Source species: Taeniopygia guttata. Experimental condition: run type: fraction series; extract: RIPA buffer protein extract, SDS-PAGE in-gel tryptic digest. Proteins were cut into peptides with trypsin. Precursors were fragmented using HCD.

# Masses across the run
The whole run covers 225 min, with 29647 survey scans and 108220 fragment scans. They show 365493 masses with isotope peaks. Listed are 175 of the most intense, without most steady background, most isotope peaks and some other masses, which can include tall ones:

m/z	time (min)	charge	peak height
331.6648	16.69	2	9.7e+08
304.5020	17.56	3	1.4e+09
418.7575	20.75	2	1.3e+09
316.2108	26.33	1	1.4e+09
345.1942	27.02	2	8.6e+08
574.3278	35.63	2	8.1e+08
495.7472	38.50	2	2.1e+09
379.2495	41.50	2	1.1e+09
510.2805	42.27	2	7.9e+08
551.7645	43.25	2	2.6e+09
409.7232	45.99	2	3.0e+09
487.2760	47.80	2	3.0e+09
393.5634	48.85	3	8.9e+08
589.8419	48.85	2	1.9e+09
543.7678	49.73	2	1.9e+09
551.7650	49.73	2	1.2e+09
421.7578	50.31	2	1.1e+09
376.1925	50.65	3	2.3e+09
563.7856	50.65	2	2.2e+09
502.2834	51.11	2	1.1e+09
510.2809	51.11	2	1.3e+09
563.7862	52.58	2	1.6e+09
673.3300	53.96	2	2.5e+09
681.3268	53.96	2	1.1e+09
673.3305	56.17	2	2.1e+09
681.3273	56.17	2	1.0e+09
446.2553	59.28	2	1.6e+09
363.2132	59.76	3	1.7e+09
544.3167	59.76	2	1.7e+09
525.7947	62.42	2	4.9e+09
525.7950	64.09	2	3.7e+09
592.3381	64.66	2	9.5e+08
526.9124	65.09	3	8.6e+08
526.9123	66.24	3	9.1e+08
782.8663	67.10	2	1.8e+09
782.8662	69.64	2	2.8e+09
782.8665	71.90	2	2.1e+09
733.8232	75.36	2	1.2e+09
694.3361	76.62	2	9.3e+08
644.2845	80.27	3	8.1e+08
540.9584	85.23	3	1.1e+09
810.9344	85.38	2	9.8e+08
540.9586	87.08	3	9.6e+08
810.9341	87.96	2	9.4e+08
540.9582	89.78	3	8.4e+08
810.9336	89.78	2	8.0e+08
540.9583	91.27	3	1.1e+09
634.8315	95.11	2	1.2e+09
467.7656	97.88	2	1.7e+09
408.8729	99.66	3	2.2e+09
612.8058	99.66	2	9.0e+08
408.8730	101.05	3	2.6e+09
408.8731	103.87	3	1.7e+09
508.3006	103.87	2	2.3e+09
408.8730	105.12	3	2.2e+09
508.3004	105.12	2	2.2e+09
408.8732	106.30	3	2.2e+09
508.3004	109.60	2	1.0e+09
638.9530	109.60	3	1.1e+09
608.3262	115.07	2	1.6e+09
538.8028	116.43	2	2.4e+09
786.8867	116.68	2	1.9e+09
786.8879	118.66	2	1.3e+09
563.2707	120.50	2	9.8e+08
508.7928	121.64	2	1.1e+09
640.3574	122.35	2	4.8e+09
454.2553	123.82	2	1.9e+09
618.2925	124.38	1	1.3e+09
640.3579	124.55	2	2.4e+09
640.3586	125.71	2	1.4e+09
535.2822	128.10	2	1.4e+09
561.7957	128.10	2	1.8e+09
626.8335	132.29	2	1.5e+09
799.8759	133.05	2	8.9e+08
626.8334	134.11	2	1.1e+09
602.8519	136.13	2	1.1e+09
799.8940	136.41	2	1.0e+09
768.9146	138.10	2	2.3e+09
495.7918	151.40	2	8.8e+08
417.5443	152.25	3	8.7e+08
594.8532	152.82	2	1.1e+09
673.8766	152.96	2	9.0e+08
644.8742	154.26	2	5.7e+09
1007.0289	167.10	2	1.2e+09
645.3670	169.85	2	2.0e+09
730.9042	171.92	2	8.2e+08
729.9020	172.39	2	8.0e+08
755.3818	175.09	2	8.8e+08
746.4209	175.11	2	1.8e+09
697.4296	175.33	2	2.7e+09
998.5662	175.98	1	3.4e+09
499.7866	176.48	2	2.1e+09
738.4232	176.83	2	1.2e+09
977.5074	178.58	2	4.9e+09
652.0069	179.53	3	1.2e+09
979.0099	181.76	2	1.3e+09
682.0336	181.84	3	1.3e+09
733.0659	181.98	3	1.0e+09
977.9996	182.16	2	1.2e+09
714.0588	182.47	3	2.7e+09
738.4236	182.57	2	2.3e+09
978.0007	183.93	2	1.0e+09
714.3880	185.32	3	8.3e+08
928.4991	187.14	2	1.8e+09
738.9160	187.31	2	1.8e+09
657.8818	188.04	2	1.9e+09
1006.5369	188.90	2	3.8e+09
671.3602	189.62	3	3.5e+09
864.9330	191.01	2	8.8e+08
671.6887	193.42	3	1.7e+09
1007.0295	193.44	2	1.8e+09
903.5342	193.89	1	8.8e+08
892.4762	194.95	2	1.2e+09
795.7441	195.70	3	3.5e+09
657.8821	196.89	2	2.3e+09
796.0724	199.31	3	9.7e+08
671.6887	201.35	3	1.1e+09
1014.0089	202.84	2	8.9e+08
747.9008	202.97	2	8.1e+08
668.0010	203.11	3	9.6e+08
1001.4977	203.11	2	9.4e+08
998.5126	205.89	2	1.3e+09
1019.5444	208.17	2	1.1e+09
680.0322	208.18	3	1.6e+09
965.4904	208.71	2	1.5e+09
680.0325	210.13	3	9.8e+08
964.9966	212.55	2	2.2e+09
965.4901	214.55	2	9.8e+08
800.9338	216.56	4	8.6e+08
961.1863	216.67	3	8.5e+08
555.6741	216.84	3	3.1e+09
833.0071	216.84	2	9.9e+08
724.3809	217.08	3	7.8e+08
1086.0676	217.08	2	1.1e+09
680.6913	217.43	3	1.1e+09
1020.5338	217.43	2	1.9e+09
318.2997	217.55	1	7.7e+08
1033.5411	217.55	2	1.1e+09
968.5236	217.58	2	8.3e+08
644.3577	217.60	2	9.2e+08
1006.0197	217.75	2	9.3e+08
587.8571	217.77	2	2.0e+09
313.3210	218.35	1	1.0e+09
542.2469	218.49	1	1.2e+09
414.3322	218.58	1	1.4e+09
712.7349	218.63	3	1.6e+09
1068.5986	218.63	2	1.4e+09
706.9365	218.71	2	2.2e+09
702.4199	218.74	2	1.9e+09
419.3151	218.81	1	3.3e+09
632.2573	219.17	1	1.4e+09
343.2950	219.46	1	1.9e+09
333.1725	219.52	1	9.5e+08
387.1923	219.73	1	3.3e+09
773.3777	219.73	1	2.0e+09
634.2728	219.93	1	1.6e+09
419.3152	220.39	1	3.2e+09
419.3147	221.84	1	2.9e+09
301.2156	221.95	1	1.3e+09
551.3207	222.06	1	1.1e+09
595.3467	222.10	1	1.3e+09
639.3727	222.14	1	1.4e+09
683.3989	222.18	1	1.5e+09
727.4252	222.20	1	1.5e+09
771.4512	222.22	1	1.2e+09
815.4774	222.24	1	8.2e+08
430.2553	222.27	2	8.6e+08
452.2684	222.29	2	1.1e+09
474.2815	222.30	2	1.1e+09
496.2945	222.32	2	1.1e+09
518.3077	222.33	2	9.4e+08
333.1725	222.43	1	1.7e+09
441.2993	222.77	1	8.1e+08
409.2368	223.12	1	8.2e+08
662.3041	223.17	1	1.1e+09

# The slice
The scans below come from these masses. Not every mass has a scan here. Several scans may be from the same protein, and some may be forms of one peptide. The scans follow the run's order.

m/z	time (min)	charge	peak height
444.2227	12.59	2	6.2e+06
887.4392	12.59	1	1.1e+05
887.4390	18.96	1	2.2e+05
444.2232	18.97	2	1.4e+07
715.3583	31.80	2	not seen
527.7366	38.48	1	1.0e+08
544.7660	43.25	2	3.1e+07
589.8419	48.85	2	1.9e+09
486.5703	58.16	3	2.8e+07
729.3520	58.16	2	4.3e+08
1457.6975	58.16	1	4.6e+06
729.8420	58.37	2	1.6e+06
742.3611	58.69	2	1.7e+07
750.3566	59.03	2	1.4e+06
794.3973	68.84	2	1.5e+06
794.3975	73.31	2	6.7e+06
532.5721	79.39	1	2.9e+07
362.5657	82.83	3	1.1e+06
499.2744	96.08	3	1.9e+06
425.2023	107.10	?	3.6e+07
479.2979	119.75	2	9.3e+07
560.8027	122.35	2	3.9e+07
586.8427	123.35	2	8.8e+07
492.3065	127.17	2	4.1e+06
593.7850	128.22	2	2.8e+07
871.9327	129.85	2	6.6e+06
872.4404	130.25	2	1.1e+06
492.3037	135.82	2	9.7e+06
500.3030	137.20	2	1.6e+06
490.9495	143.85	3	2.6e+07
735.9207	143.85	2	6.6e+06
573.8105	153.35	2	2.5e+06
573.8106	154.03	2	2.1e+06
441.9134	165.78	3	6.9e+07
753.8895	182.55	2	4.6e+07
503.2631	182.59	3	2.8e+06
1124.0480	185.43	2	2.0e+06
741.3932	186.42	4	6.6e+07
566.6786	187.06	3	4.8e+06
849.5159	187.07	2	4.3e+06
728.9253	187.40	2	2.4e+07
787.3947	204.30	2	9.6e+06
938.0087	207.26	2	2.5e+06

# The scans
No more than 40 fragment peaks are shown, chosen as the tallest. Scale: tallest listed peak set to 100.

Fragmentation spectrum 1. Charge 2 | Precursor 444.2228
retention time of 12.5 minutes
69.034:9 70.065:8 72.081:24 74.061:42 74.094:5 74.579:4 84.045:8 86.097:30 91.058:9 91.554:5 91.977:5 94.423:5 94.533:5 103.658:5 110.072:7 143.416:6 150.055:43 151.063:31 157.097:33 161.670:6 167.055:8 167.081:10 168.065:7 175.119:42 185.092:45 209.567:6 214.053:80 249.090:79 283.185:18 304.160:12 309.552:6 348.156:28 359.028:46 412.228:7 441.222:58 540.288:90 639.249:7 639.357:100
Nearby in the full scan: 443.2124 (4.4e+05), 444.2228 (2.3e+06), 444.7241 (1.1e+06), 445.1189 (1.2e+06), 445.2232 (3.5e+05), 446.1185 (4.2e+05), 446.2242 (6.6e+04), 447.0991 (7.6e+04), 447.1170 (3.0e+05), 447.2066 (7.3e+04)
Peptide candidates:
1) TM(+15.99)VVHER [almost certain]
From: Superoxide dismutase [Cu-Zn] (SOD1, H0ZTB6)
Peak assignments: 72.081: immonium V, 74.061: a1, 84.045: immonium E-H2O, 110.072: immonium H, 175.119: y1, 185.092: b2-CH4SO, 249.090: b2, 304.160: y2, 348.156: b3, 441.222: y3, 540.288: y4, 639.357: y5

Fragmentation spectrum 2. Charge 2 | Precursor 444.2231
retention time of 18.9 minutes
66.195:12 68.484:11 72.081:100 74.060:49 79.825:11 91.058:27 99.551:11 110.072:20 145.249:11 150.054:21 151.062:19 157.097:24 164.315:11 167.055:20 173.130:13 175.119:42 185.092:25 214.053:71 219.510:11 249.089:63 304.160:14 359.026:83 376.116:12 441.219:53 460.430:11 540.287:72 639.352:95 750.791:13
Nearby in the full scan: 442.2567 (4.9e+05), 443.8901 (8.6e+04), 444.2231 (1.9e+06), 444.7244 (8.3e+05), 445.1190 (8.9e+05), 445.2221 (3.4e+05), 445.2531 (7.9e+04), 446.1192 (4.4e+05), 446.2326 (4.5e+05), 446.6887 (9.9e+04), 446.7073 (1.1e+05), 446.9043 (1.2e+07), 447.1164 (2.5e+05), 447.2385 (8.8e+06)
The same precursor as scan 1, but 6 min later. Shared peaks include scan 1's b2, y1, y2, y3, y4 and y5.
Peptide candidates:
1) TM(+15.99)VVHER [almost certain]
From: Superoxide dismutase [Cu-Zn] (SOD1, H0ZTB6)
Peak assignments: 72.081: immonium V, 74.060: a1, 110.072: immonium H, 175.119: y1, 185.092: b2-CH4SO, 249.089: b2, 304.160: y2, 441.219: y3, 540.287: y4, 639.352: y5

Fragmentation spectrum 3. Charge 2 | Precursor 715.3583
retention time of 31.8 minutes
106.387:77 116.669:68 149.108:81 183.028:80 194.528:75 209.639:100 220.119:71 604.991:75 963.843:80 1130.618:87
Peptide candidates: no confident match

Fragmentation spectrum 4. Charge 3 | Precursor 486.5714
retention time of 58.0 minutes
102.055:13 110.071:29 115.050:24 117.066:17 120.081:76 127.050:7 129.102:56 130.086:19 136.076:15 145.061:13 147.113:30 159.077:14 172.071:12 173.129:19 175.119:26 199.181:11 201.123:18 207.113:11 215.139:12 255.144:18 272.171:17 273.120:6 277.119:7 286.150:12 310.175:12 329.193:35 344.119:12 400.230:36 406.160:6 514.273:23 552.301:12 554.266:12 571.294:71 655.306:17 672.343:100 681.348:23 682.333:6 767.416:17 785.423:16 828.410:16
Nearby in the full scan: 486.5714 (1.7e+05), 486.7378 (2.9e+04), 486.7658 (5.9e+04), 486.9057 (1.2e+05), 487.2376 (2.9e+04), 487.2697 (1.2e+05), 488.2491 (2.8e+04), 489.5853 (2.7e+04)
Peptide candidates:
1) GGNDESLLTGNAGPR [almost certain]
From: Superoxide dismutase [Cu-Zn] (SOD1, H0ZTB6)
Peak assignments: 102.055: immonium E, 115.050: b2, 159.077: int. TG, 172.071: int. GN, 173.129: int. SL-CO, 175.119: y1, 201.123: int. SL, 215.139: int. LT, 255.144: y2-NH3, 272.171: y2, 273.120: int. TGN, 286.150: y6 2+, 329.193: y3, 344.119: b4, 400.230: y4, 514.273: y5, 554.266: y6-NH3, 571.294: y6, 672.343: y7, 767.416: y8-H2O, 785.423: y8

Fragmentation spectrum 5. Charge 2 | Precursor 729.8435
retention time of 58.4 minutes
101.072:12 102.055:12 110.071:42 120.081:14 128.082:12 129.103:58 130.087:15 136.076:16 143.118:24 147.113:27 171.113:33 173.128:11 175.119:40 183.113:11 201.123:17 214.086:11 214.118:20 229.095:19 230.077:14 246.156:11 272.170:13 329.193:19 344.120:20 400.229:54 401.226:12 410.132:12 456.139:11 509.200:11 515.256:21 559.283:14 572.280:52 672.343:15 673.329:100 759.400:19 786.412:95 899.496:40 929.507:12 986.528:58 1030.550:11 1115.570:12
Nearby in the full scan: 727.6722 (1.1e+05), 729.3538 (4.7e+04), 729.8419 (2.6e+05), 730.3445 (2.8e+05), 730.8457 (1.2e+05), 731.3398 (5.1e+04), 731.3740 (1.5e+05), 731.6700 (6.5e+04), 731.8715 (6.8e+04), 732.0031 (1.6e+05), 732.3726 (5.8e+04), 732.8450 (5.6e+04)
Compared with scan 4, the neutral mass is about 0.98 Da heavier. Shared peaks include scan 4's b4, y1, y2, y3 and y4. Shifted by that mass: scan 4's y5 to 515.256, y6 to 572.280, y7 to 673.329, y8 to 786.412.
Peptide candidates:
1) GGNDESLLTGN(+0.98)AGPR [almost certain]
From: Superoxide dismutase [Cu-Zn] (SOD1, H0ZTB6)
Peak assignments: 102.055: immonium E, 173.128: int. SL-CO, 175.119: y1, 183.113: int. SL-H2O, 201.123: int. SL, 229.095: b3, 230.077: int. ND, 272.170: y2, 329.193: y3, 344.120: b4, 400.229: y4, 456.139: b5-NH3, 515.256: y5, 572.280: y6, 673.329: y7, 786.412: y8, 899.496: y9, 986.528: y10, 1115.570: y11

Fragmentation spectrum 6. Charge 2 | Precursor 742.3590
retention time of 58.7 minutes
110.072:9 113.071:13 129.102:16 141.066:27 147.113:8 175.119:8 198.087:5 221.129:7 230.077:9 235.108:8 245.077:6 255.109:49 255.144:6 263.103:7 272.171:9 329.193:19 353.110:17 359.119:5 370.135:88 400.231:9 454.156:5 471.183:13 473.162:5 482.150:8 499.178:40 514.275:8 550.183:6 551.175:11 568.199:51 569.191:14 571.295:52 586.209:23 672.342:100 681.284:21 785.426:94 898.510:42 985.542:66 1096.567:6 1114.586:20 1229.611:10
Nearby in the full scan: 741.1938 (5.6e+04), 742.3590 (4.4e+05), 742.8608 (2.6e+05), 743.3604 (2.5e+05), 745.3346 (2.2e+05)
Compared with scan 4, the neutral mass is about 26.01 Da heavier. The peaks in common include scan 4's y1, y2, y3, y4, y5, y6, y7 and y8. Shifted by that mass: that scan's b2 to 141.066, b4 to 370.135.
Peptide candidates:
1) (+26.02)-GGNDESLLTGNAGPR [highly likely]
From: Superoxide dismutase [Cu-Zn] (SOD1, H0ZTB6)
Peak assignments: 113.071: a2, 141.066: b2, 175.119: y1, 230.077: int. ND, 245.077: int. DE, 255.109: b3, 255.144: y2-NH3, 272.171: y2, 329.193: y3, 353.110: b4-NH3, 359.119: int. NDE, 370.135: b4, 400.231: y4, 471.183: a5, 482.150: b5-NH3, 499.178: b5, 514.275: y5, 568.199: b6-H2O, 571.295: y6, 586.209: b6, 672.342: y7, 681.284: b7-H2O, 785.426: y8, 898.510: y9, 985.542: y10, 1096.567: y11-H2O, 1114.586: y11, 1229.611: y12

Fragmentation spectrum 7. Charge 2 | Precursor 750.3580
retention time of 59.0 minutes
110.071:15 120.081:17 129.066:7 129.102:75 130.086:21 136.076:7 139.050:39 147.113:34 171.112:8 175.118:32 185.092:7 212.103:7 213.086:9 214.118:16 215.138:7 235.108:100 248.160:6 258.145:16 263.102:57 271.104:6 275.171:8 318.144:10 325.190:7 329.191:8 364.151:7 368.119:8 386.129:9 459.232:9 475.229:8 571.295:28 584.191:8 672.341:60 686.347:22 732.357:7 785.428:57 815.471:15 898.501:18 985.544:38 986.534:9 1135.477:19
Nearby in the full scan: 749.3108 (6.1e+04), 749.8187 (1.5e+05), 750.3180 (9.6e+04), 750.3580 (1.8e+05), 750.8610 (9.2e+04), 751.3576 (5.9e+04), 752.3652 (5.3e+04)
Relative to scan 4, the neutral mass is about 42.01 Da heavier. Shared peaks include that scan's y1, y3, y6, y7 and y8. Shifted by that mass: that scan's b4 to 386.129.
Peptide candidates:
1) (+42.01)-GGNDESLLTGNAGPR [more likely than not]
From: Superoxide dismutase [Cu-Zn] (SOD1, H0ZTB6), if the peptide is right
Peak assignments: 129.066: a2, 139.050: b2-H2O, 175.118: y1, 271.104: b3, 329.191: y3, 368.119: b4-H2O, 386.129: b4, 571.295: y6, 584.191: b6-H2O, 672.341: y7, 785.428: y8, 898.501: y9, 985.544: y10

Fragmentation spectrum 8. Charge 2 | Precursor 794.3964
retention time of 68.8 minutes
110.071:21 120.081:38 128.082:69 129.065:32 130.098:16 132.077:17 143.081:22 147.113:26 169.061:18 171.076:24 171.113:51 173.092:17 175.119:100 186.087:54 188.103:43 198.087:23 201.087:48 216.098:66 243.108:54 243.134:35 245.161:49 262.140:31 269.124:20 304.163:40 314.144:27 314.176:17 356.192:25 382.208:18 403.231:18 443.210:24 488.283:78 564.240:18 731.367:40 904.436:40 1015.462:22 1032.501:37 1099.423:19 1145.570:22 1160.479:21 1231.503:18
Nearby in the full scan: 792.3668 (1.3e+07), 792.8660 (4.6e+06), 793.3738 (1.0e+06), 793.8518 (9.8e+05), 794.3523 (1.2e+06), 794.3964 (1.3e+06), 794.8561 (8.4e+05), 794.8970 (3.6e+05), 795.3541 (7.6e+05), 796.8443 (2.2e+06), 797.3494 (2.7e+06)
Peptide candidates:
1) AELEIQSDAVEAGQK [almost certain]
From: Adenine phosphoribosyltransferase (B5FX92)
Peak assignments: 147.113: y1, 173.092: a2, 201.087: b2, 314.176: b3, 403.231: y4, 443.210: b4, 904.436: y9, 1015.462: y10-NH3, 1032.501: y10, 1145.570: y11

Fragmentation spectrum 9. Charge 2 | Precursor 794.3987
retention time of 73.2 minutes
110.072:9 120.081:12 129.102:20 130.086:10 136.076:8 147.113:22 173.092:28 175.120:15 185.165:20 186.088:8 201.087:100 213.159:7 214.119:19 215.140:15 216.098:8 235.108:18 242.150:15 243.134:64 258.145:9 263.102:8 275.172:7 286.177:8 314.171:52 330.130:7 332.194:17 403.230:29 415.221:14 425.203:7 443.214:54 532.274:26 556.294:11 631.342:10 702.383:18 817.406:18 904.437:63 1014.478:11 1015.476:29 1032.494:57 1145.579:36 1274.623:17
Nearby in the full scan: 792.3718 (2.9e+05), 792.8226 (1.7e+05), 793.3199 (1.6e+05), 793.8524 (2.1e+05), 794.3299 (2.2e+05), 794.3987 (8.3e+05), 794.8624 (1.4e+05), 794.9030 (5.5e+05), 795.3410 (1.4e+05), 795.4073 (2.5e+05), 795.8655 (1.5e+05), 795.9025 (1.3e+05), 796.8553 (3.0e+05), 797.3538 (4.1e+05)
Same precursor as scan 8, but 4 min later. Recurring here: scan 8's b2, b3, b4, y1, y4, y9, y10 and y11.
Peptide candidates:
1) AELEIQSDAVEAGQK [almost certain]
From: Adenine phosphoribosyltransferase (B5FX92)
Peak assignments: 129.102: y1-H2O, 130.086: y1-NH3, 147.113: y1, 173.092: a2, 186.088: int. GQ, 201.087: b2, 215.140: int. EL-CO, 216.098: int. QS, 242.150: int. IQ, 243.134: int. EL, 258.145: y2-NH3, 275.172: y2, 286.177: a3, 314.171: b3, 332.194: y3, 403.230: y4, 415.221: a4, 425.203: b4-H2O, 443.214: b4, 532.274: y5, 556.294: b5, 631.342: y6, 702.383: y7, 817.406: y8, 904.437: y9, 1014.478: y10-H2O, 1015.476: y10-NH3, 1032.494: y10, 1145.579: y11, 1274.623: y12

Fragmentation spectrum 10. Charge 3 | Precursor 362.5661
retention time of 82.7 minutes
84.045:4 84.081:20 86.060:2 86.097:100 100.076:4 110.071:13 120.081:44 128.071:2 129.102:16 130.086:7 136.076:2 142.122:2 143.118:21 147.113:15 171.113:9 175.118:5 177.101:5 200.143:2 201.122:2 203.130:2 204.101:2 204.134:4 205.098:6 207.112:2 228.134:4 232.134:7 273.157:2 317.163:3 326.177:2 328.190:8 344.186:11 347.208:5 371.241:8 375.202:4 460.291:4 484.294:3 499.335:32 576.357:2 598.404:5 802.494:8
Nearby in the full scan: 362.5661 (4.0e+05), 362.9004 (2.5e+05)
Peptide candidates:
1) LGIGFVPVRK [almost certain]
From: Adenine phosphoribosyltransferase (B5FX92)
Peak assignments: 84.081: immonium K-NH3, 86.097: immonium L/I, 120.081: immonium F, 129.102: y1-H2O, 130.086: y1-NH3, 143.118: a2, 147.113: y1, 171.113: b2, 177.101: int. GF-CO, 205.098: int. GF, 228.134: int. GIG, 375.202: int. GIGF, 499.335: y4, 598.404: y5, 802.494: y7

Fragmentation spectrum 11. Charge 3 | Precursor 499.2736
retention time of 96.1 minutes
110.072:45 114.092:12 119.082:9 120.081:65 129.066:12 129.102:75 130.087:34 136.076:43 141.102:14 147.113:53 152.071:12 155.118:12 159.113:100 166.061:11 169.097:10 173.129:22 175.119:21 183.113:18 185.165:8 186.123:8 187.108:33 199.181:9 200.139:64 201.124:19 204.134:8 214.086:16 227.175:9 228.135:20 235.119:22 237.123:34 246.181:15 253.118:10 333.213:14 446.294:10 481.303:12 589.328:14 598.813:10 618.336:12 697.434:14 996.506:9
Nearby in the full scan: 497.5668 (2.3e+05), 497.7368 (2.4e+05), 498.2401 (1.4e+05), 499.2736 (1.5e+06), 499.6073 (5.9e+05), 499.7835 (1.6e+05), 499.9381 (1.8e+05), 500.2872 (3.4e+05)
Peptide candidates:
1) SVISLSGPHC(+57.02)IIGR [more likely than not]
From: Superoxide dismutase [Cu-Zn] (SOD1, H0ZTB6), if the peptide is right
Peak assignments: 110.072: immonium H, 159.113: a2, 169.097: b2-H2O, 175.119: y1, 187.108: b2, 598.813: y11 2+, 618.336: y5, 996.506: y9

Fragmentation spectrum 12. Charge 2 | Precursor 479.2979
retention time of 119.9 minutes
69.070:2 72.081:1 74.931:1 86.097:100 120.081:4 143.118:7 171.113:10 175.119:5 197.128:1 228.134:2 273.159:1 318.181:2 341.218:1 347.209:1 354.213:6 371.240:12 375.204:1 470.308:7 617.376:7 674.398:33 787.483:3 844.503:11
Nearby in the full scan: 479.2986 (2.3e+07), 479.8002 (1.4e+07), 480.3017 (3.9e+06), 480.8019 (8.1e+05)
Against scan 10, this peptide measures about 128.10 Da lighter. Shared peaks include scan 10's b2. Moved by the same mass: that scan's y4 to 371.240 (y3 here), y5 to 470.308 (y4 here), y7 to 674.398 (y6 here).
Peptide candidates:
1) LGIGFVPVR [almost certain]
From: Adenine phosphoribosyltransferase (B5FX92)
Peak assignments: 72.081: immonium V, 86.097: immonium L/I, 120.081: immonium F, 143.118: a2, 171.113: b2, 175.119: y1, 197.128: int. VP, 228.134: int. GIG, 318.181: int. IGF, 341.218: b4, 354.213: y3-NH3, 371.240: y3, 375.204: int. GIGF, 470.308: y4, 617.376: y5, 674.398: y6, 787.483: y7, 844.503: y8

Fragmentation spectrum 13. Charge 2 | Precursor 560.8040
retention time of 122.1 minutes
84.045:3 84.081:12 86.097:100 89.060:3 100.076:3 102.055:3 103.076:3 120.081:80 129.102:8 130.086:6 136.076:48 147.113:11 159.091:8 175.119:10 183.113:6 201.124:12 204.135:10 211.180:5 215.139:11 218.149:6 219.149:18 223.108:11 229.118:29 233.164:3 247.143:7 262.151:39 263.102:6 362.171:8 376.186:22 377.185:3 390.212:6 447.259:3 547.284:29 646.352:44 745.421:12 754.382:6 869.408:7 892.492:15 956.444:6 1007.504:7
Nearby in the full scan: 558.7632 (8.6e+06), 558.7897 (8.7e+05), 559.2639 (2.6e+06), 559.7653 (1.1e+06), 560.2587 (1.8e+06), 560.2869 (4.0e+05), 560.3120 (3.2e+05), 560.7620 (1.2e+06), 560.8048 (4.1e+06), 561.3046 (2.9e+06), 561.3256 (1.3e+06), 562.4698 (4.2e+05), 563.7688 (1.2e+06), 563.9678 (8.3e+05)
Peptide candidates:
1) IDFVVGLDSR [almost certain]
From: Adenine phosphoribosyltransferase (B5FX92)
Peak assignments: 86.097: immonium L/I, 120.081: immonium F, 175.119: y1, 201.124: a2, 219.149: int. FV-CO, 229.118: b2, 247.143: int. FV, 262.151: y2, 263.102: int. DF, 362.171: int. DFV, 376.186: b3, 547.284: y5, 646.352: y6, 745.421: y7, 892.492: y8

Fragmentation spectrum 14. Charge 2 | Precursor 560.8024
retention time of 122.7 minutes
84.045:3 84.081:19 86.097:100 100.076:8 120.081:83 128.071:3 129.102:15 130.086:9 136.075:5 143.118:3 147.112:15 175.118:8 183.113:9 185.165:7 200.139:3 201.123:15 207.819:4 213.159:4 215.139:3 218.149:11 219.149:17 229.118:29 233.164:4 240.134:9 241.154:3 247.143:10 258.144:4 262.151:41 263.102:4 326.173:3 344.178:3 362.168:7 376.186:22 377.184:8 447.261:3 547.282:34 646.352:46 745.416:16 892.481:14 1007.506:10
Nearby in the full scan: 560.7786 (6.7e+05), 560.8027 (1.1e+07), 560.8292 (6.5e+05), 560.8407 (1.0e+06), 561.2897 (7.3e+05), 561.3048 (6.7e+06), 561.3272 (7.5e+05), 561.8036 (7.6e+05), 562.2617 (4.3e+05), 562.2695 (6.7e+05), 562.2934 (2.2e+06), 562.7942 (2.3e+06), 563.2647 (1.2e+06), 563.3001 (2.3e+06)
The same precursor as scan 13. Shared peaks include that scan's b2, b3, y1, y2, y5, y6, y7 and y8.
Peptide candidates:
1) IDFVVGLDSR [almost certain]
From: Adenine phosphoribosyltransferase (B5FX92)
Peak assignments: 86.097: immonium L/I, 120.081: immonium F, 175.118: y1, 201.123: a2, 219.149: int. FV-CO, 229.118: b2, 247.143: int. FV, 262.151: y2, 263.102: int. DF, 362.168: int. DFV, 376.186: b3, 377.184: y3, 547.282: y5, 646.352: y6, 745.416: y7, 892.481: y8, 1007.506: y9

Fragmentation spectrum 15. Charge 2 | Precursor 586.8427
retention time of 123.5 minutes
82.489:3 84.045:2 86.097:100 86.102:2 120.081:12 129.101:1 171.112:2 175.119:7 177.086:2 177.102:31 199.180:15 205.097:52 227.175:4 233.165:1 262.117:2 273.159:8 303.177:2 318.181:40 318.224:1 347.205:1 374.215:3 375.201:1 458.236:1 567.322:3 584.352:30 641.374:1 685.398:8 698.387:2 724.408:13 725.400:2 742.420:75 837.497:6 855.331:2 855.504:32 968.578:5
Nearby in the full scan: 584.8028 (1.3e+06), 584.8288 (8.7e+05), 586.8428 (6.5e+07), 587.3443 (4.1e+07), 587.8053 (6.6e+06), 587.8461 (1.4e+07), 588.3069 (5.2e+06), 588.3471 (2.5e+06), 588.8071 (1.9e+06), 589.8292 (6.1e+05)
Peptide candidates:
1) GFLIGTPLAQR [almost certain]
From: Adenine phosphoribosyltransferase (B5FX92)
Peak assignments: 84.045: immonium Q-NH3, 86.097: immonium L/I, 120.081: immonium F, 171.112: int. IG, 175.119: y1, 177.102: a2, 199.180: int. LI-CO, 205.097: b2, 227.175: int. LI, 303.177: y2, 318.181: b3, 374.215: y3, 567.322: y5-NH3, 584.352: y5, 685.398: y6, 724.408: y7-H2O, 725.400: y7-NH3, 742.420: y7, 837.497: y8-H2O, 855.504: y8

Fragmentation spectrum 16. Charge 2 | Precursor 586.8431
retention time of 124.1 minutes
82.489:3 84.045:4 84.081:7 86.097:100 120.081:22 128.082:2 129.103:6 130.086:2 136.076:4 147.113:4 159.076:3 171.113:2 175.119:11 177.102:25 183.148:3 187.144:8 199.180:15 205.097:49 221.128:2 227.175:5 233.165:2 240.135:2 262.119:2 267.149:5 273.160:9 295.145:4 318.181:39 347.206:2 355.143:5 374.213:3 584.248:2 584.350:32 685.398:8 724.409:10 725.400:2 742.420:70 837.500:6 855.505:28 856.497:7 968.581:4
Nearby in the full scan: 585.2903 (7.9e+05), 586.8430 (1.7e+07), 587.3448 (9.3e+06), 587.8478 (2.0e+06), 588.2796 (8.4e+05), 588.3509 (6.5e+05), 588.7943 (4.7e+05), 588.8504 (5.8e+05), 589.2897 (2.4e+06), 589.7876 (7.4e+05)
Same precursor as scan 15. Shared peaks include that scan's b2, b3, y1, y3, y5, y6, y7 and y8.
Peptide candidates:
1) GFLIGTPLAQR [almost certain]
From: Adenine phosphoribosyltransferase (B5FX92)
Peak assignments: 84.045: immonium Q-NH3, 86.097: immonium L/I, 120.081: immonium F, 159.076: int. GT, 171.113: int. IG, 175.119: y1, 177.102: a2, 199.180: int. LI-CO, 205.097: b2, 227.175: int. LI, 318.181: b3, 374.213: y3, 584.350: y5, 685.398: y6, 724.409: y7-H2O, 725.400: y7-NH3, 742.420: y7, 837.500: y8-H2O, 855.505: y8, 968.581: y9

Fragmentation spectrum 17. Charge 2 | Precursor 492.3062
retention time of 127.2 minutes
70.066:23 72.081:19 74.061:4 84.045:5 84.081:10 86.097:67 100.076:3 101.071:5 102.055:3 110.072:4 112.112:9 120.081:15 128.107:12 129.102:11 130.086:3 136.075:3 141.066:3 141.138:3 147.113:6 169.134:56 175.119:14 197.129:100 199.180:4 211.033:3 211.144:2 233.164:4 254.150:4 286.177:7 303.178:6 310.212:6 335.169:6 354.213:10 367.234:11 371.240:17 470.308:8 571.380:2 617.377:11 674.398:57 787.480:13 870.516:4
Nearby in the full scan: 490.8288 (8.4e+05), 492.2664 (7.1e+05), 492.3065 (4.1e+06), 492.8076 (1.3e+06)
Against scan 12, the neutral mass is about 26.02 Da heavier. The peaks in common include scan 12's y1, y3, y4, y5, y6 and y7. Shifted by that mass: scan 12's b2 to 197.129, b4 to 367.234.
Peptide candidates:
1) (+26.02)-LGIGFVPVR [more likely than not]
From: Adenine phosphoribosyltransferase (B5FX92), if the peptide is right
Peak assignments: 70.066: immonium P, 72.081: immonium V, 86.097: immonium L/I, 112.112: a1, 120.081: immonium F, 169.134: a2, 175.119: y1, 197.129: b2, 310.212: b3, 354.213: y3-NH3, 367.234: b4, 371.240: y3, 470.308: y4, 617.377: y5, 674.398: y6, 787.480: y7

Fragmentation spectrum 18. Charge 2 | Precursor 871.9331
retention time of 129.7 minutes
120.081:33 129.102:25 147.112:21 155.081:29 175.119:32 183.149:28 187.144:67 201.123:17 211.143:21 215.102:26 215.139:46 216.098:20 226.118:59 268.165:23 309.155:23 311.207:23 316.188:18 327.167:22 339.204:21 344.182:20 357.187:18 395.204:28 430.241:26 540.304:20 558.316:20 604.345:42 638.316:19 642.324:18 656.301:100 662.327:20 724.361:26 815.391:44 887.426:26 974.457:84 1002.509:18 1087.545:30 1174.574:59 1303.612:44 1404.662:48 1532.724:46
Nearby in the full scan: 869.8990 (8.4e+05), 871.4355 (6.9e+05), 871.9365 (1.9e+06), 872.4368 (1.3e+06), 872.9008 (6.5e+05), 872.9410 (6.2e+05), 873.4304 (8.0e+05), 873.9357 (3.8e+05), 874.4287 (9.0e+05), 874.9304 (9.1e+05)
Peptide candidates:
1) LPGATESISYSLEYGR [almost certain]
From: Adenine phosphoribosyltransferase (B5FX92)
Peak assignments: 155.081: int. PG, 175.119: y1, 183.149: a2, 201.123: int. SI, 211.143: b2, 226.118: int. PGA, 268.165: b3, 311.207: a4, 327.167: int. PGAT, 339.204: b4, 395.204: y3, 638.316: b7-H2O, 724.361: y6, 815.391: y15 2+, 887.426: y7, 974.457: y8, 1087.545: y9, 1174.574: y10, 1303.612: y11, 1404.662: y12, 1532.724: y14

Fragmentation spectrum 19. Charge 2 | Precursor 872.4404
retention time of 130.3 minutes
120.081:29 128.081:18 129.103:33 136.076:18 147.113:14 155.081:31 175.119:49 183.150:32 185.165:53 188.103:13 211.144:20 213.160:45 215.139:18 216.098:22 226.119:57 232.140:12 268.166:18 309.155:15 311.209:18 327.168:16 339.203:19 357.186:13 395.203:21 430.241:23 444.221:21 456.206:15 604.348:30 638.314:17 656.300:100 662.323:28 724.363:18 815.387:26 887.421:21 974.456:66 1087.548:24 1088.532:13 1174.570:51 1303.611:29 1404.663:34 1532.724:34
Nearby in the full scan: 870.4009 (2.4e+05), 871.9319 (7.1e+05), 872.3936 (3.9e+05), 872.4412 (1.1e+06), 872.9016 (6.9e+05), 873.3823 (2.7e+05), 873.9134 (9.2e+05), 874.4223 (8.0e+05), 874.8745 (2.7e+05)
Peptide candidates:
1) LPGATESISYSLEYGR at M+1 [almost certain]
From: Adenine phosphoribosyltransferase (B5FX92)
Peak assignments: 136.076: immonium Y, 155.081: int. PG, 175.119: y1, 183.150: a2, 211.144: b2, 226.119: int. PGA, 232.140: y2, 268.166: b3, 311.209: a4, 327.168: int. PGAT, 339.203: b4, 395.203: y3, 456.206: int. PGATE, 638.314: b7-H2O, 724.363: y6, 815.387: y15 2+, 887.421: y7, 974.456: y8, 1087.548: y9, 1088.532: b11-H2O, 1174.570: y10, 1303.611: y11, 1404.663: y12, 1532.724: y14

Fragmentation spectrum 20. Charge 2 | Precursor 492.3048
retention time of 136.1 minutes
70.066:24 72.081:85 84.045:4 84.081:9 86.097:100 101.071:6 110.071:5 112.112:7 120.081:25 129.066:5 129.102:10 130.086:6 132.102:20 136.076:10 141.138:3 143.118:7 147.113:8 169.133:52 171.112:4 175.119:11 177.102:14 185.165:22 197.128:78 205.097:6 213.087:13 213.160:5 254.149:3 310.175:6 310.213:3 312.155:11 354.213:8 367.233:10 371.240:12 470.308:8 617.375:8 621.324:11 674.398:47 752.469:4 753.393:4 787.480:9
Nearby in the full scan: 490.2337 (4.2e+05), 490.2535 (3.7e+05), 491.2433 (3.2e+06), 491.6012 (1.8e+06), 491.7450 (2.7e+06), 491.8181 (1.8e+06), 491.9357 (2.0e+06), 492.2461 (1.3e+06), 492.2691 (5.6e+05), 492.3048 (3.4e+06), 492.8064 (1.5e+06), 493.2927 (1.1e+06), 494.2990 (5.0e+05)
Compared with scan 12, this peptide measures about 26.01 Da heavier. Shared peaks include that scan's y1, y3, y4, y5, y6 and y7. Shifted by that mass: scan 12's b2 to 197.128, b4 to 367.233.
Peptide candidates:
1) (+26.02)-LGIGFVPVR [highly likely]
From: Adenine phosphoribosyltransferase (B5FX92)
Peak assignments: 70.066: immonium P, 72.081: immonium V, 86.097: immonium L/I, 112.112: a1, 120.081: immonium F, 143.118: int. GI-CO, 169.133: a2, 171.112: int. GI, 175.119: y1, 177.102: int. GF-CO, 197.128: b2, 205.097: int. GF, 310.213: b3, 354.213: y3-NH3, 367.233: b4, 371.240: y3, 470.308: y4, 617.375: y5, 674.398: y6, 787.480: y7

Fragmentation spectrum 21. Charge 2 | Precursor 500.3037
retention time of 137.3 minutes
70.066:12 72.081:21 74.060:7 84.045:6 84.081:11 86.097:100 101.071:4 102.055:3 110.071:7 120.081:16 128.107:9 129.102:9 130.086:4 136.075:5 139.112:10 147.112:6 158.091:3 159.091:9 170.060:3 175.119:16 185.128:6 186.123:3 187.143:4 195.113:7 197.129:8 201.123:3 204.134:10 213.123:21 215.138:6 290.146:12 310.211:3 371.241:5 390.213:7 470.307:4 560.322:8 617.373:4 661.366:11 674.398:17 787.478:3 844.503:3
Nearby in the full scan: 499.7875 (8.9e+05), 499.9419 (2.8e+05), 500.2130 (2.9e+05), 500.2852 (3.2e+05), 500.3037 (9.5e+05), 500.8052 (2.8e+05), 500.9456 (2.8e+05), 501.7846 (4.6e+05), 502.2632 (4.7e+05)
Against scan 12, this peptide measures about 42.01 Da heavier. Recurring here: scan 12's y1, y3, y4, y5, y6, y7 and y8. Shifted by that mass: scan 12's b2 to 213.123.
Peptide candidates:
1) (+42.01)-LGIGFVPVR [highly likely]
From: Adenine phosphoribosyltransferase (B5FX92)
Peak assignments: 70.066: immonium P, 72.081: immonium V, 86.097: immonium L/I, 120.081: immonium F, 128.107: a1, 158.091: y1-NH3, 175.119: y1, 185.128: a2, 195.113: b2-H2O, 197.129: int. VP, 213.123: b2, 371.241: y3, 470.307: y4, 617.373: y5, 674.398: y6, 787.478: y7, 844.503: y8

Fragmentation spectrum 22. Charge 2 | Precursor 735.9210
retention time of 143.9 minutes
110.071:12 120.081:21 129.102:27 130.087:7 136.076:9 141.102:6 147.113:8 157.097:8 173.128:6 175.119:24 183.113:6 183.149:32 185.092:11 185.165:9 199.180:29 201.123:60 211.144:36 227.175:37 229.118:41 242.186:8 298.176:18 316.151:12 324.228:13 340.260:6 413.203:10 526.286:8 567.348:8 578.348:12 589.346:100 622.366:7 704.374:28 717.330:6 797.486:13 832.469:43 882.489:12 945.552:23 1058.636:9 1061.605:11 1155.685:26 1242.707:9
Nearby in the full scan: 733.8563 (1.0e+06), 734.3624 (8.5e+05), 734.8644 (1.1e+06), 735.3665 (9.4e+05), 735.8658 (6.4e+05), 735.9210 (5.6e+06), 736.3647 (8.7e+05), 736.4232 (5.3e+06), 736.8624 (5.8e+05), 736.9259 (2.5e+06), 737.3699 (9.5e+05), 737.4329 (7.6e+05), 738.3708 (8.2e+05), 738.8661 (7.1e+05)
Peptide candidates:
1) DISPLLKDPVAFR [almost certain]
From: Adenine phosphoribosyltransferase (B5FX92)
Peak assignments: 120.081: immonium F, 157.097: int. SP-CO, 175.119: y1, 183.149: int. PL-CO, 185.092: int. SP, 199.180: int. LL-CO, 201.123: a2, 211.144: int. PL, 227.175: int. LL, 229.118: b2, 242.186: int. LK, 298.176: int. ISP, 316.151: b3, 324.228: int. PLL, 413.203: b4, 526.286: b5, 567.348: int. PLLKD, 578.348: y10 2+, 589.346: y5, 704.374: y6, 832.469: y7, 882.489: b8, 945.552: y8, 1058.636: y9, 1155.685: y10, 1242.707: y11

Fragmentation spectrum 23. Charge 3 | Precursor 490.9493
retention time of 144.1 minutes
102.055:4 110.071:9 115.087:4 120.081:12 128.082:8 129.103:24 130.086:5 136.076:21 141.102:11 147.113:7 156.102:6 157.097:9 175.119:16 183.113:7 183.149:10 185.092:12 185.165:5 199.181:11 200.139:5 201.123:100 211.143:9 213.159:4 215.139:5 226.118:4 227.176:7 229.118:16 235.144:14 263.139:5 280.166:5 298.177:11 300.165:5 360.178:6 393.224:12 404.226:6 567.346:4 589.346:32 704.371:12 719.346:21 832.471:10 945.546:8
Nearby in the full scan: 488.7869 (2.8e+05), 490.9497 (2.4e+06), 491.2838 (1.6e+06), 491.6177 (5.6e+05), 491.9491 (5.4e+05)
Same neutral mass as scan 22, at another charge and at about the same time. Shared peaks include scan 22's b2, y1, y5, y6, y7 and y8.
Peptide candidates:
1) DISPLLKDPVAFR [almost certain]
From: Adenine phosphoribosyltransferase (B5FX92)
Peak assignments: 120.081: immonium F, 157.097: int. SP-CO, 175.119: y1, 183.149: int. PL-CO, 185.092: int. SP, 199.181: int. LL-CO, 201.123: a2, 211.143: int. PL, 227.176: int. LL, 229.118: b2, 280.166: int. ISP-H2O, 298.177: int. ISP, 393.224: y3, 567.346: int. PLLKD, 589.346: y5, 704.371: y6, 832.471: y7, 945.546: y8

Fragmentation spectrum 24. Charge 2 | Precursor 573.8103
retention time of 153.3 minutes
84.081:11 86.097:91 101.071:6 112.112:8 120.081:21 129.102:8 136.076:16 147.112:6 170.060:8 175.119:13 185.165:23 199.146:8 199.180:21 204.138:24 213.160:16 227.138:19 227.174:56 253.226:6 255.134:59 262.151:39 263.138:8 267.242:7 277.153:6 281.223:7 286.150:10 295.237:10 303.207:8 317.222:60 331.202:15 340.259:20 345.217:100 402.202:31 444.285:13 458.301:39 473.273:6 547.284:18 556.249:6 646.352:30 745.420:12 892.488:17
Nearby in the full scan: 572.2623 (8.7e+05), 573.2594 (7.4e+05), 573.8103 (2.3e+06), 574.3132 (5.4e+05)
Relative to scan 13, the neutral mass is about 26.01 Da heavier. Recurring here: that scan's y1, y2, y5, y6, y7 and y8. Moved by the same mass: scan 13's b2 to 255.134, b3 to 402.202.
Peptide candidates:
1) (+26.02)-IDFVVGLDSR [highly likely]
From: Adenine phosphoribosyltransferase (B5FX92)
Peak assignments: 86.097: immonium L/I, 112.112: a1, 120.081: immonium F, 175.119: y1, 199.146: int. VV, 227.138: a2, 255.134: b2, 262.151: y2, 402.202: b3, 547.284: y5, 646.352: y6, 745.420: y7, 892.488: y8

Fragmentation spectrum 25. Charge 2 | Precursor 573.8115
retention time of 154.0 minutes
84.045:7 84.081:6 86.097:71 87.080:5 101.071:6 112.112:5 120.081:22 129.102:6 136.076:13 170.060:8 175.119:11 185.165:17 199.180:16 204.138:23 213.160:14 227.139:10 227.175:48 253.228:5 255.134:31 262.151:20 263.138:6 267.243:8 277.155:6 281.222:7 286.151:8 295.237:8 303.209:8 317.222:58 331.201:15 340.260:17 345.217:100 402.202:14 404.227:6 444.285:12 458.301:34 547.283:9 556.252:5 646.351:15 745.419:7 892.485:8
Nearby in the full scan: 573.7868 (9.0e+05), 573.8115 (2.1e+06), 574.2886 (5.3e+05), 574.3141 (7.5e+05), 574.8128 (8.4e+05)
The same precursor as scan 24. The peaks in common include scan 24's b2, b3, y1, y2, y5, y6, y7 and y8.
Peptide candidates:
1) (+26.02)-IDFVVGLDSR [highly likely]
From: Adenine phosphoribosyltransferase (B5FX92)
Peak assignments: 86.097: immonium L/I, 112.112: a1, 120.081: immonium F, 175.119: y1, 227.139: a2, 255.134: b2, 262.151: y2, 402.202: b3, 547.283: y5, 646.351: y6, 745.419: y7, 892.485: y8

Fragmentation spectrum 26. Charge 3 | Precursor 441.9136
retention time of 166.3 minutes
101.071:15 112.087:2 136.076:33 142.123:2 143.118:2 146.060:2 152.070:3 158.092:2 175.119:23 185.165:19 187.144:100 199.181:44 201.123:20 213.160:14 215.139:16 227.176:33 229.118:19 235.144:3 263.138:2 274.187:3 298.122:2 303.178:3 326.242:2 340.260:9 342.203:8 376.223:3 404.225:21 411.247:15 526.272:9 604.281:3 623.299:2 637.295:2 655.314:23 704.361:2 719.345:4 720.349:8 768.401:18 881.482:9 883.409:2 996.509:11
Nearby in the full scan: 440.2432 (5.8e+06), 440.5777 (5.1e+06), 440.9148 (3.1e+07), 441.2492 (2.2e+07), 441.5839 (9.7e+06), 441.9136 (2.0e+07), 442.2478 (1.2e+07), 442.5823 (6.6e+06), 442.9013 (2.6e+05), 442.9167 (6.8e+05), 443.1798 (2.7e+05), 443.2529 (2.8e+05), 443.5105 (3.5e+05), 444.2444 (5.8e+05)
Peptide candidates:
1) TLIDLLEDHVR [almost certain]
From: Adenine phosphoribosyltransferase (B5FX92)
Peak assignments: 112.087: immonium R-NH3, 158.092: y1-NH3, 175.119: y1, 187.144: a2, 199.181: int. LI-CO, 201.123: int. ID-CO, 215.139: b2, 227.176: int. LI, 229.118: int. ID, 274.187: y2, 342.203: int. LID, 411.247: y3, 526.272: y4, 655.314: y5, 768.401: y6, 881.482: y7, 996.509: y8

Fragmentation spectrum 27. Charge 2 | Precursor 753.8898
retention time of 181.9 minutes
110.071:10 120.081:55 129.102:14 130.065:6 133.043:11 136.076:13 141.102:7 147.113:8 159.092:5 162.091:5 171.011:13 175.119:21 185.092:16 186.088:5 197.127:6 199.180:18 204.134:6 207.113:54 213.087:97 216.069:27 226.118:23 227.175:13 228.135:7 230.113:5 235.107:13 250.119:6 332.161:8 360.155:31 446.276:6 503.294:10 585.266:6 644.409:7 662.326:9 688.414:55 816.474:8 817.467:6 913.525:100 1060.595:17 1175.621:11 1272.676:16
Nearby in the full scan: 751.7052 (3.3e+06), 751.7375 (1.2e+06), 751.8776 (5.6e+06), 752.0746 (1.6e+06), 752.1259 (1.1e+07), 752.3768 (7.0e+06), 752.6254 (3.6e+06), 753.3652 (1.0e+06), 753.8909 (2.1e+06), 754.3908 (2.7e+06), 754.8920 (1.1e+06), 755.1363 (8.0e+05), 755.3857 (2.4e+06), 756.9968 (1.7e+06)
Peptide candidates:
1) SFPDFPQPGVLFR [almost certain]
From: Adenine phosphoribosyltransferase (B5FX92)
Peak assignments: 120.081: immonium F, 175.119: y1, 185.092: int. PD-CO, 207.113: a2, 213.087: int. PD, 226.118: int. PQ, 235.107: b2, 332.161: b3, 360.155: int. FPD, 585.266: int. PDFPQ, 688.414: y6, 816.474: y7, 913.525: y8, 1060.595: y9, 1175.621: y10, 1272.676: y11

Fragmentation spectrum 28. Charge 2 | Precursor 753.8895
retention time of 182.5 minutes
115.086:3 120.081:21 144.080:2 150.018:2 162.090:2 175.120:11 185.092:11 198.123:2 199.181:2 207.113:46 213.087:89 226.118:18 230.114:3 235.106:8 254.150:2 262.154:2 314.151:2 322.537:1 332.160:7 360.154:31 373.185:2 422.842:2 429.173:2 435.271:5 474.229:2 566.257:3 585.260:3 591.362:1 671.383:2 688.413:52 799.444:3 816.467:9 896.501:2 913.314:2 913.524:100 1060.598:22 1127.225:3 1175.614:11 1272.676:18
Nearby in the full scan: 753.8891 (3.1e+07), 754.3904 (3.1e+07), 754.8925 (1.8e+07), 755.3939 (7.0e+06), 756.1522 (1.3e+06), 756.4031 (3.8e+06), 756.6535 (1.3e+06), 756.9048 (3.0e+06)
Same precursor as scan 27. Recurring here: that scan's b3, y1, y6, y7, y8, y9, y10 and y11.
Peptide candidates:
1) SFPDFPQPGVLFR [almost certain]
From: Adenine phosphoribosyltransferase (B5FX92)
Peak assignments: 120.081: immonium F, 175.120: y1, 185.092: int. PD-CO, 198.123: int. PQ-CO, 207.113: a2, 213.087: int. PD, 226.118: int. PQ, 235.106: b2, 254.150: int. PGV, 314.151: b3-H2O, 332.160: b3, 360.154: int. FPD, 373.185: int. FPQ, 429.173: b4-H2O, 435.271: y3, 591.362: y5, 671.383: y6-NH3, 688.413: y6, 799.444: y7-NH3, 816.467: y7, 896.501: y8-NH3, 913.524: y8, 1060.598: y9, 1175.614: y10, 1272.676: y11

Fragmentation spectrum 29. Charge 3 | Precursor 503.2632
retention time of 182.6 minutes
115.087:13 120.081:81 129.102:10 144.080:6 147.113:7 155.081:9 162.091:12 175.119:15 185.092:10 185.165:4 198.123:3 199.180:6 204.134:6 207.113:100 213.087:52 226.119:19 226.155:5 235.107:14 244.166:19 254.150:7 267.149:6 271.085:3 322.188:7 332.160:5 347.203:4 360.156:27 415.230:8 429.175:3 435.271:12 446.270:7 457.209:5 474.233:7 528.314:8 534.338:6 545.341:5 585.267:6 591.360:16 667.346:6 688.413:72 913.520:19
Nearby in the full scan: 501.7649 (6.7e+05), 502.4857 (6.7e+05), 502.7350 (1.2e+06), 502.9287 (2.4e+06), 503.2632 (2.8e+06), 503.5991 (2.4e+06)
Peptide candidates:
1) SFPDFPQPGVLFR at M+1 [almost certain]
From: Adenine phosphoribosyltransferase (B5FX92)
Peak assignments: 120.081: immonium F, 155.081: int. PG, 175.119: y1, 185.092: int. PD-CO, 198.123: int. PQ-CO, 207.113: a2, 213.087: int. PD, 226.119: int. PQ, 235.107: b2, 254.150: int. PGV, 322.188: y2, 332.160: b3, 360.156: int. FPD, 429.175: b4-H2O, 435.271: y3, 457.209: int. PDFP, 534.338: y4, 585.267: int. PDFPQ, 591.360: y5, 688.413: y6, 913.520: y8

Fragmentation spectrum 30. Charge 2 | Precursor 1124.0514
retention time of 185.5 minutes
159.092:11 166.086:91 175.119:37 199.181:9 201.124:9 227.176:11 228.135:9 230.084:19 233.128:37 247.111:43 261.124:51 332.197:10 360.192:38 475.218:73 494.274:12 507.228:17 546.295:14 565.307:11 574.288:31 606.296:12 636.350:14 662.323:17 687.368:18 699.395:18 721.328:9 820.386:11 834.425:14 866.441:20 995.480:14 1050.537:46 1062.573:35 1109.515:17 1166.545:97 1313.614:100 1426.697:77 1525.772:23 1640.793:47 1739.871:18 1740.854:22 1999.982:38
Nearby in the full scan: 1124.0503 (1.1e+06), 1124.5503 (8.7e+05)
Peptide candidates:
1) VM(+15.99)PYVDVLFGNETEAATFAR at M+1 [almost certain]
From: adenosine kinase (ADK, A0A674GM31)
Peak assignments: 175.119: y1, 233.128: int. PY-CO, 247.111: b2, 261.124: int. PY, 360.192: int. PYV, 475.218: int. PYVD, 494.274: y4, 507.228: b4, 565.307: y5, 574.288: int. PYVDV, 606.296: b5, 636.350: y6, 687.368: int. PYVDVL, 721.328: b6, 820.386: b7, 866.441: y8, 995.480: y9, 1109.515: y10, 1166.545: y11, 1313.614: y12, 1426.697: y13, 1525.772: y14, 1640.793: y15, 1739.871: y16, 1999.982: y18

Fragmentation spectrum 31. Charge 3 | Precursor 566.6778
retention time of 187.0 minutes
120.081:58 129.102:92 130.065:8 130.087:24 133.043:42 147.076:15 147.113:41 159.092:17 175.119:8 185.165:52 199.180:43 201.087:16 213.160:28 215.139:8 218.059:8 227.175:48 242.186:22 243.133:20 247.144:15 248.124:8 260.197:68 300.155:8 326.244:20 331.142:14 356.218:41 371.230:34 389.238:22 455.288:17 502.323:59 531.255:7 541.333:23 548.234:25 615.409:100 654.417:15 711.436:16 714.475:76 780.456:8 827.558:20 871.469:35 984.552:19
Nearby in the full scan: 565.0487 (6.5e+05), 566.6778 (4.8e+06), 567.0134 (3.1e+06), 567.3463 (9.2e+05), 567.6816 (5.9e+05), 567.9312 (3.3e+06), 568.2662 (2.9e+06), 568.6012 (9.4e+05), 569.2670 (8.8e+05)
Peptide candidates:
1) LKAEVLGC(+57.02)LVIIELK [almost certain]
From: Adenine phosphoribosyltransferase (B5FX92)
Peak assignments: 129.102: y1-H2O, 130.087: y1-NH3, 133.043: immonium C(cam), 147.113: y1, 185.165: int. VL-CO, 199.180: int. II-CO, 201.087: int. AE, 213.160: int. VL, 215.139: int. IE-CO, 218.059: int. GC(+57.02), 227.175: int. II, 242.186: b2, 243.133: int. IE, 260.197: y2, 300.155: int. AEV, 326.244: int. LVI, 331.142: int. LGC(+57.02), 356.218: int. IIE, 371.230: y3-H2O, 389.238: y3, 455.288: int. VIIE, 502.323: y4, 541.333: b5, 615.409: y5, 654.417: b6, 711.436: b7, 714.475: y6, 827.558: y7, 871.469: b8, 984.552: b9

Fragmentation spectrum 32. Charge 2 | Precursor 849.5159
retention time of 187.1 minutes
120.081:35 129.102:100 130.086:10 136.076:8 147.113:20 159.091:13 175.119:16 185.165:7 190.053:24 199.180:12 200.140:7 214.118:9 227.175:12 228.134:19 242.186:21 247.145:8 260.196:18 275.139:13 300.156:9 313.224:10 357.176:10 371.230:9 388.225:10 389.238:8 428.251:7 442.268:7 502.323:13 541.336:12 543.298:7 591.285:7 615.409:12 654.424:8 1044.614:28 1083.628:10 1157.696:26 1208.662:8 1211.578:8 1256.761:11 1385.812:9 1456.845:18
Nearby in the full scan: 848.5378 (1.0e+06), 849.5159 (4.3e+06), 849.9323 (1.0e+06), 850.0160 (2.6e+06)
Same neutral mass as scan 31, at another charge and at about the same time. Recurring here: scan 31's b2, b5, b6, y1, y2, y3, y4 and y5.
Peptide candidates:
1) LKAEVLGC(+57.02)LVIIELK [almost certain]
From: Adenine phosphoribosyltransferase (B5FX92)
Peak assignments: 129.102: y1-H2O, 130.086: y1-NH3, 147.113: y1, 199.180: int. II-CO, 200.140: int. KA, 227.175: int. II, 242.186: b2, 260.196: y2, 300.156: int. AEV, 313.224: b3, 371.230: y3-H2O, 389.238: y3, 428.251: int. KAEV, 442.268: b4, 502.323: y4, 541.336: b5, 615.409: y5, 654.424: b6, 1044.614: y9, 1083.628: b10, 1157.696: y10, 1256.761: y11, 1385.812: y12, 1456.845: y13

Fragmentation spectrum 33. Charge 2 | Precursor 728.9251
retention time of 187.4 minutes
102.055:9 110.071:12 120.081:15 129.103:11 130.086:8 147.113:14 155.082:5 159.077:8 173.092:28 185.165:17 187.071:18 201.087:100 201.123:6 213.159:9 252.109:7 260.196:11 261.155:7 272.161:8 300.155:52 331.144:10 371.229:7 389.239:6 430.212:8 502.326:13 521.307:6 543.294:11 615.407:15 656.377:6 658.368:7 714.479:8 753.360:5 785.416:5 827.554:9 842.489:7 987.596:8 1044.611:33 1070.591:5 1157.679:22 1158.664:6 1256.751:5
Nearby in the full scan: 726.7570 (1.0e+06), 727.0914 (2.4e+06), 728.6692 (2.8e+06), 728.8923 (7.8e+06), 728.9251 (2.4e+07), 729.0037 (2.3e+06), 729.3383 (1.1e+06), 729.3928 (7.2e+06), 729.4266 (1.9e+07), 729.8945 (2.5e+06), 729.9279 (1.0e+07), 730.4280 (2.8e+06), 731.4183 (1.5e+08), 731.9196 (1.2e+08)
Compared with scan 31, this peptide measures about 241.18 Da lighter. Shared peaks include scan 31's y1, y2, y3, y4, y5, y6 and y7. Moved by the same mass: that scan's b5 to 300.155 (b3 here).
Peptide candidates:
1) AEVLGC(+57.02)LVIIELK [almost certain]
From: Adenine phosphoribosyltransferase (B5FX92)
Peak assignments: 102.055: immonium E, 129.103: y1-H2O, 130.086: y1-NH3, 147.113: y1, 173.092: a2, 185.165: int. VL-CO, 201.087: b2, 213.159: int. VL, 260.196: y2, 272.161: a3, 300.155: b3, 331.144: int. LGC(+57.02), 371.229: y3-H2O, 389.239: y3, 430.212: int. VLGC(+57.02), 502.326: y4, 615.407: y5, 714.479: y6, 827.554: y7, 987.596: y8, 1044.611: y9

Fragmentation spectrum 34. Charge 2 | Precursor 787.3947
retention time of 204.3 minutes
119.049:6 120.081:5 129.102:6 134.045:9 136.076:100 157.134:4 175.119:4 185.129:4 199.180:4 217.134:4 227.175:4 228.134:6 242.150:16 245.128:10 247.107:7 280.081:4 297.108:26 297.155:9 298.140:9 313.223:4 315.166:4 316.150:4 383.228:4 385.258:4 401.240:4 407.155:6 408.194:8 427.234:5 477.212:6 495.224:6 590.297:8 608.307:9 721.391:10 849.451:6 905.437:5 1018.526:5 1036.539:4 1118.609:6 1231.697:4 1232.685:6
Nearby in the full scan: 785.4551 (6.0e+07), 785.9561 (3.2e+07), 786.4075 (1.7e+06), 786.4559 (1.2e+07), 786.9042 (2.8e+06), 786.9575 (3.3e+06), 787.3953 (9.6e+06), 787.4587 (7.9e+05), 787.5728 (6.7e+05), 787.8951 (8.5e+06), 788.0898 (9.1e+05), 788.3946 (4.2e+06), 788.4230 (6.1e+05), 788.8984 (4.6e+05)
Peptide candidates: none found

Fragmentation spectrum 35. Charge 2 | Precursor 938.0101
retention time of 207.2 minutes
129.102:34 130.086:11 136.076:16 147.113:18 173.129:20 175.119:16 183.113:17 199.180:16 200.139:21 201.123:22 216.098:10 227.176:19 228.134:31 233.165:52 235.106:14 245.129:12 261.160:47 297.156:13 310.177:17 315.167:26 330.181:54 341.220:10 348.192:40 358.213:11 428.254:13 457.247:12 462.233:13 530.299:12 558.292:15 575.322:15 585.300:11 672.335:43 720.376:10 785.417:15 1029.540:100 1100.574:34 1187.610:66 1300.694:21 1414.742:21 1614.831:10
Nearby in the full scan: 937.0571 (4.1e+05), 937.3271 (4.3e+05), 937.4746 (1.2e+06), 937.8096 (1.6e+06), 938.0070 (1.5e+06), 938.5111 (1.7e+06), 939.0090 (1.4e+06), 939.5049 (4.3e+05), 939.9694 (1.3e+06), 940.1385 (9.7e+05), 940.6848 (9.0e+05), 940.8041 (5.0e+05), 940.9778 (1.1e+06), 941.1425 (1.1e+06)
Peptide candidates:
1) IFSLNLSAPFISQFYK [almost certain]
From: adenosine kinase (ADK, A0A674GM31)
Peak assignments: 129.102: y1-H2O, 130.086: y1-NH3, 136.076: immonium Y, 147.113: y1, 173.129: int. SL-CO, 183.113: int. SL-H2O, 200.139: int. LN-CO, 201.123: int. SL, 216.098: int. SQ, 228.134: int. LN, 233.165: a2, 235.106: int. FS, 245.129: int. PF, 261.160: b2, 297.156: int. SLN-H2O, 310.177: y2, 315.167: int. SLN, 330.181: b3-H2O, 341.220: int. LNL, 348.192: b3, 358.213: int. PFI, 428.254: int. SLNL, 457.247: y3, 462.233: int. FSLN, 558.292: b5-NH3, 575.322: b5, 585.300: y4, 672.335: y5, 720.376: int. PFISQF, 785.417: y6, 1029.540: y8, 1100.574: y9, 1187.610: y10, 1300.694: y11, 1414.742: y12, 1614.831: y14

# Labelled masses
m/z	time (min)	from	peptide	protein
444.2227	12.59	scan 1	TM(+15.99)VVHER	SOD1
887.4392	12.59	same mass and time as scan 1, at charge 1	TM(+15.99)VVHER	SOD1
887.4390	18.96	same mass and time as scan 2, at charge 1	TM(+15.99)VVHER	SOD1
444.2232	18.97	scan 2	TM(+15.99)VVHER	SOD1
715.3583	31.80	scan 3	unknown	-
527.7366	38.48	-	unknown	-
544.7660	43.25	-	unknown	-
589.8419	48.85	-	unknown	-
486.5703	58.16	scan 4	GGNDESLLTGNAGPR	SOD1
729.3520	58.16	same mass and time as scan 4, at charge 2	GGNDESLLTGNAGPR	SOD1
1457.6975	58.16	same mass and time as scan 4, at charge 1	GGNDESLLTGNAGPR	SOD1
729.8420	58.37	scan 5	GGNDESLLTGN(+0.98)AGPR	SOD1
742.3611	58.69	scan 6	(+26.02)-GGNDESLLTGNAGPR	SOD1
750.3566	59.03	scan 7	(+42.01)-GGNDESLLTGNAGPR (uncertain)	SOD1, if the peptide is right
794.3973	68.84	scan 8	AELEIQSDAVEAGQK	Adenine phosphoribosyltransferase (B5FX92)
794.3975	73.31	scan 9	AELEIQSDAVEAGQK	Adenine phosphoribosyltransferase (B5FX92)
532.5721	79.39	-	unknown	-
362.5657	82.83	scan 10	LGIGFVPVRK	Adenine phosphoribosyltransferase (B5FX92)
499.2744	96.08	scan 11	SVISLSGPHC(+57.02)IIGR (uncertain)	SOD1, if the peptide is right
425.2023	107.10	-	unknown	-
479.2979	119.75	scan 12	LGIGFVPVR	Adenine phosphoribosyltransferase (B5FX92)
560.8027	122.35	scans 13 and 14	IDFVVGLDSR	Adenine phosphoribosyltransferase (B5FX92)
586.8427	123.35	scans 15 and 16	GFLIGTPLAQR	Adenine phosphoribosyltransferase (B5FX92)
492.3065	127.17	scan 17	(+26.02)-LGIGFVPVR (uncertain)	Adenine phosphoribosyltransferase (B5FX92), if the peptide is right
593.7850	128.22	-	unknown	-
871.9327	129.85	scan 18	LPGATESISYSLEYGR	Adenine phosphoribosyltransferase (B5FX92)
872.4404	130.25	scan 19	LPGATESISYSLEYGR at M+1	Adenine phosphoribosyltransferase (B5FX92)
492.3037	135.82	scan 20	(+26.02)-LGIGFVPVR	Adenine phosphoribosyltransferase (B5FX92)
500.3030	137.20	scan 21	(+42.01)-LGIGFVPVR	Adenine phosphoribosyltransferase (B5FX92)
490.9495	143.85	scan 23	DISPLLKDPVAFR	Adenine phosphoribosyltransferase (B5FX92)
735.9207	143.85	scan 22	DISPLLKDPVAFR	Adenine phosphoribosyltransferase (B5FX92)
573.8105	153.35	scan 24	(+26.02)-IDFVVGLDSR	Adenine phosphoribosyltransferase (B5FX92)
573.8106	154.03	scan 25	(+26.02)-IDFVVGLDSR	Adenine phosphoribosyltransferase (B5FX92)
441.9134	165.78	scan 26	TLIDLLEDHVR	Adenine phosphoribosyltransferase (B5FX92)
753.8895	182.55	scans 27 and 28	SFPDFPQPGVLFR	Adenine phosphoribosyltransferase (B5FX92)
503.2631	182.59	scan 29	SFPDFPQPGVLFR at M+1	Adenine phosphoribosyltransferase (B5FX92)
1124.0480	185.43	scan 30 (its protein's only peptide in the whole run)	VM(+15.99)PYVDVLFGNETEAATFAR at M+1	ADK (rests on one peptide)
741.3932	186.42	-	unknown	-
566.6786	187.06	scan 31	LKAEVLGC(+57.02)LVIIELK	Adenine phosphoribosyltransferase (B5FX92)
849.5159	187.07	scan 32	LKAEVLGC(+57.02)LVIIELK	Adenine phosphoribosyltransferase (B5FX92)
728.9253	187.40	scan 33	AEVLGC(+57.02)LVIIELK	Adenine phosphoribosyltransferase (B5FX92)
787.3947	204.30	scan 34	unknown	-
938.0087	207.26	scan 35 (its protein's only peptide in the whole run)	IFSLNLSAPFISQFYK	ADK (rests on one peptide)

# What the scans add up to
- Scans 1, 2, 4, 5 and 6: 2 peptides of Superoxide dismutase [Cu-Zn] (SOD1, H0ZTB6). These scans cover residues 135-141 and 148-162 of its 173 residues. Scans 7 and 11 may belong here too.
- Scans 8, 9, 10, 12, 13, 14, 15, 16, 18, 19, 20, 21, 22, 23, 24, 25, 26, 27, 28, 29, 31, 32 and 33: 11 peptides of Adenine phosphoribosyltransferase (B5FX92). These scans cover residues 15-51, 57-87, 91-121 and 145-159 of its 179 residues. Scan 17 may belong here too.
- Scans 30 and 35: 2 peptides of adenosine kinase (ADK, A0A674GM31). These scans cover residues 295-310 and 316-335 of its 448 residues.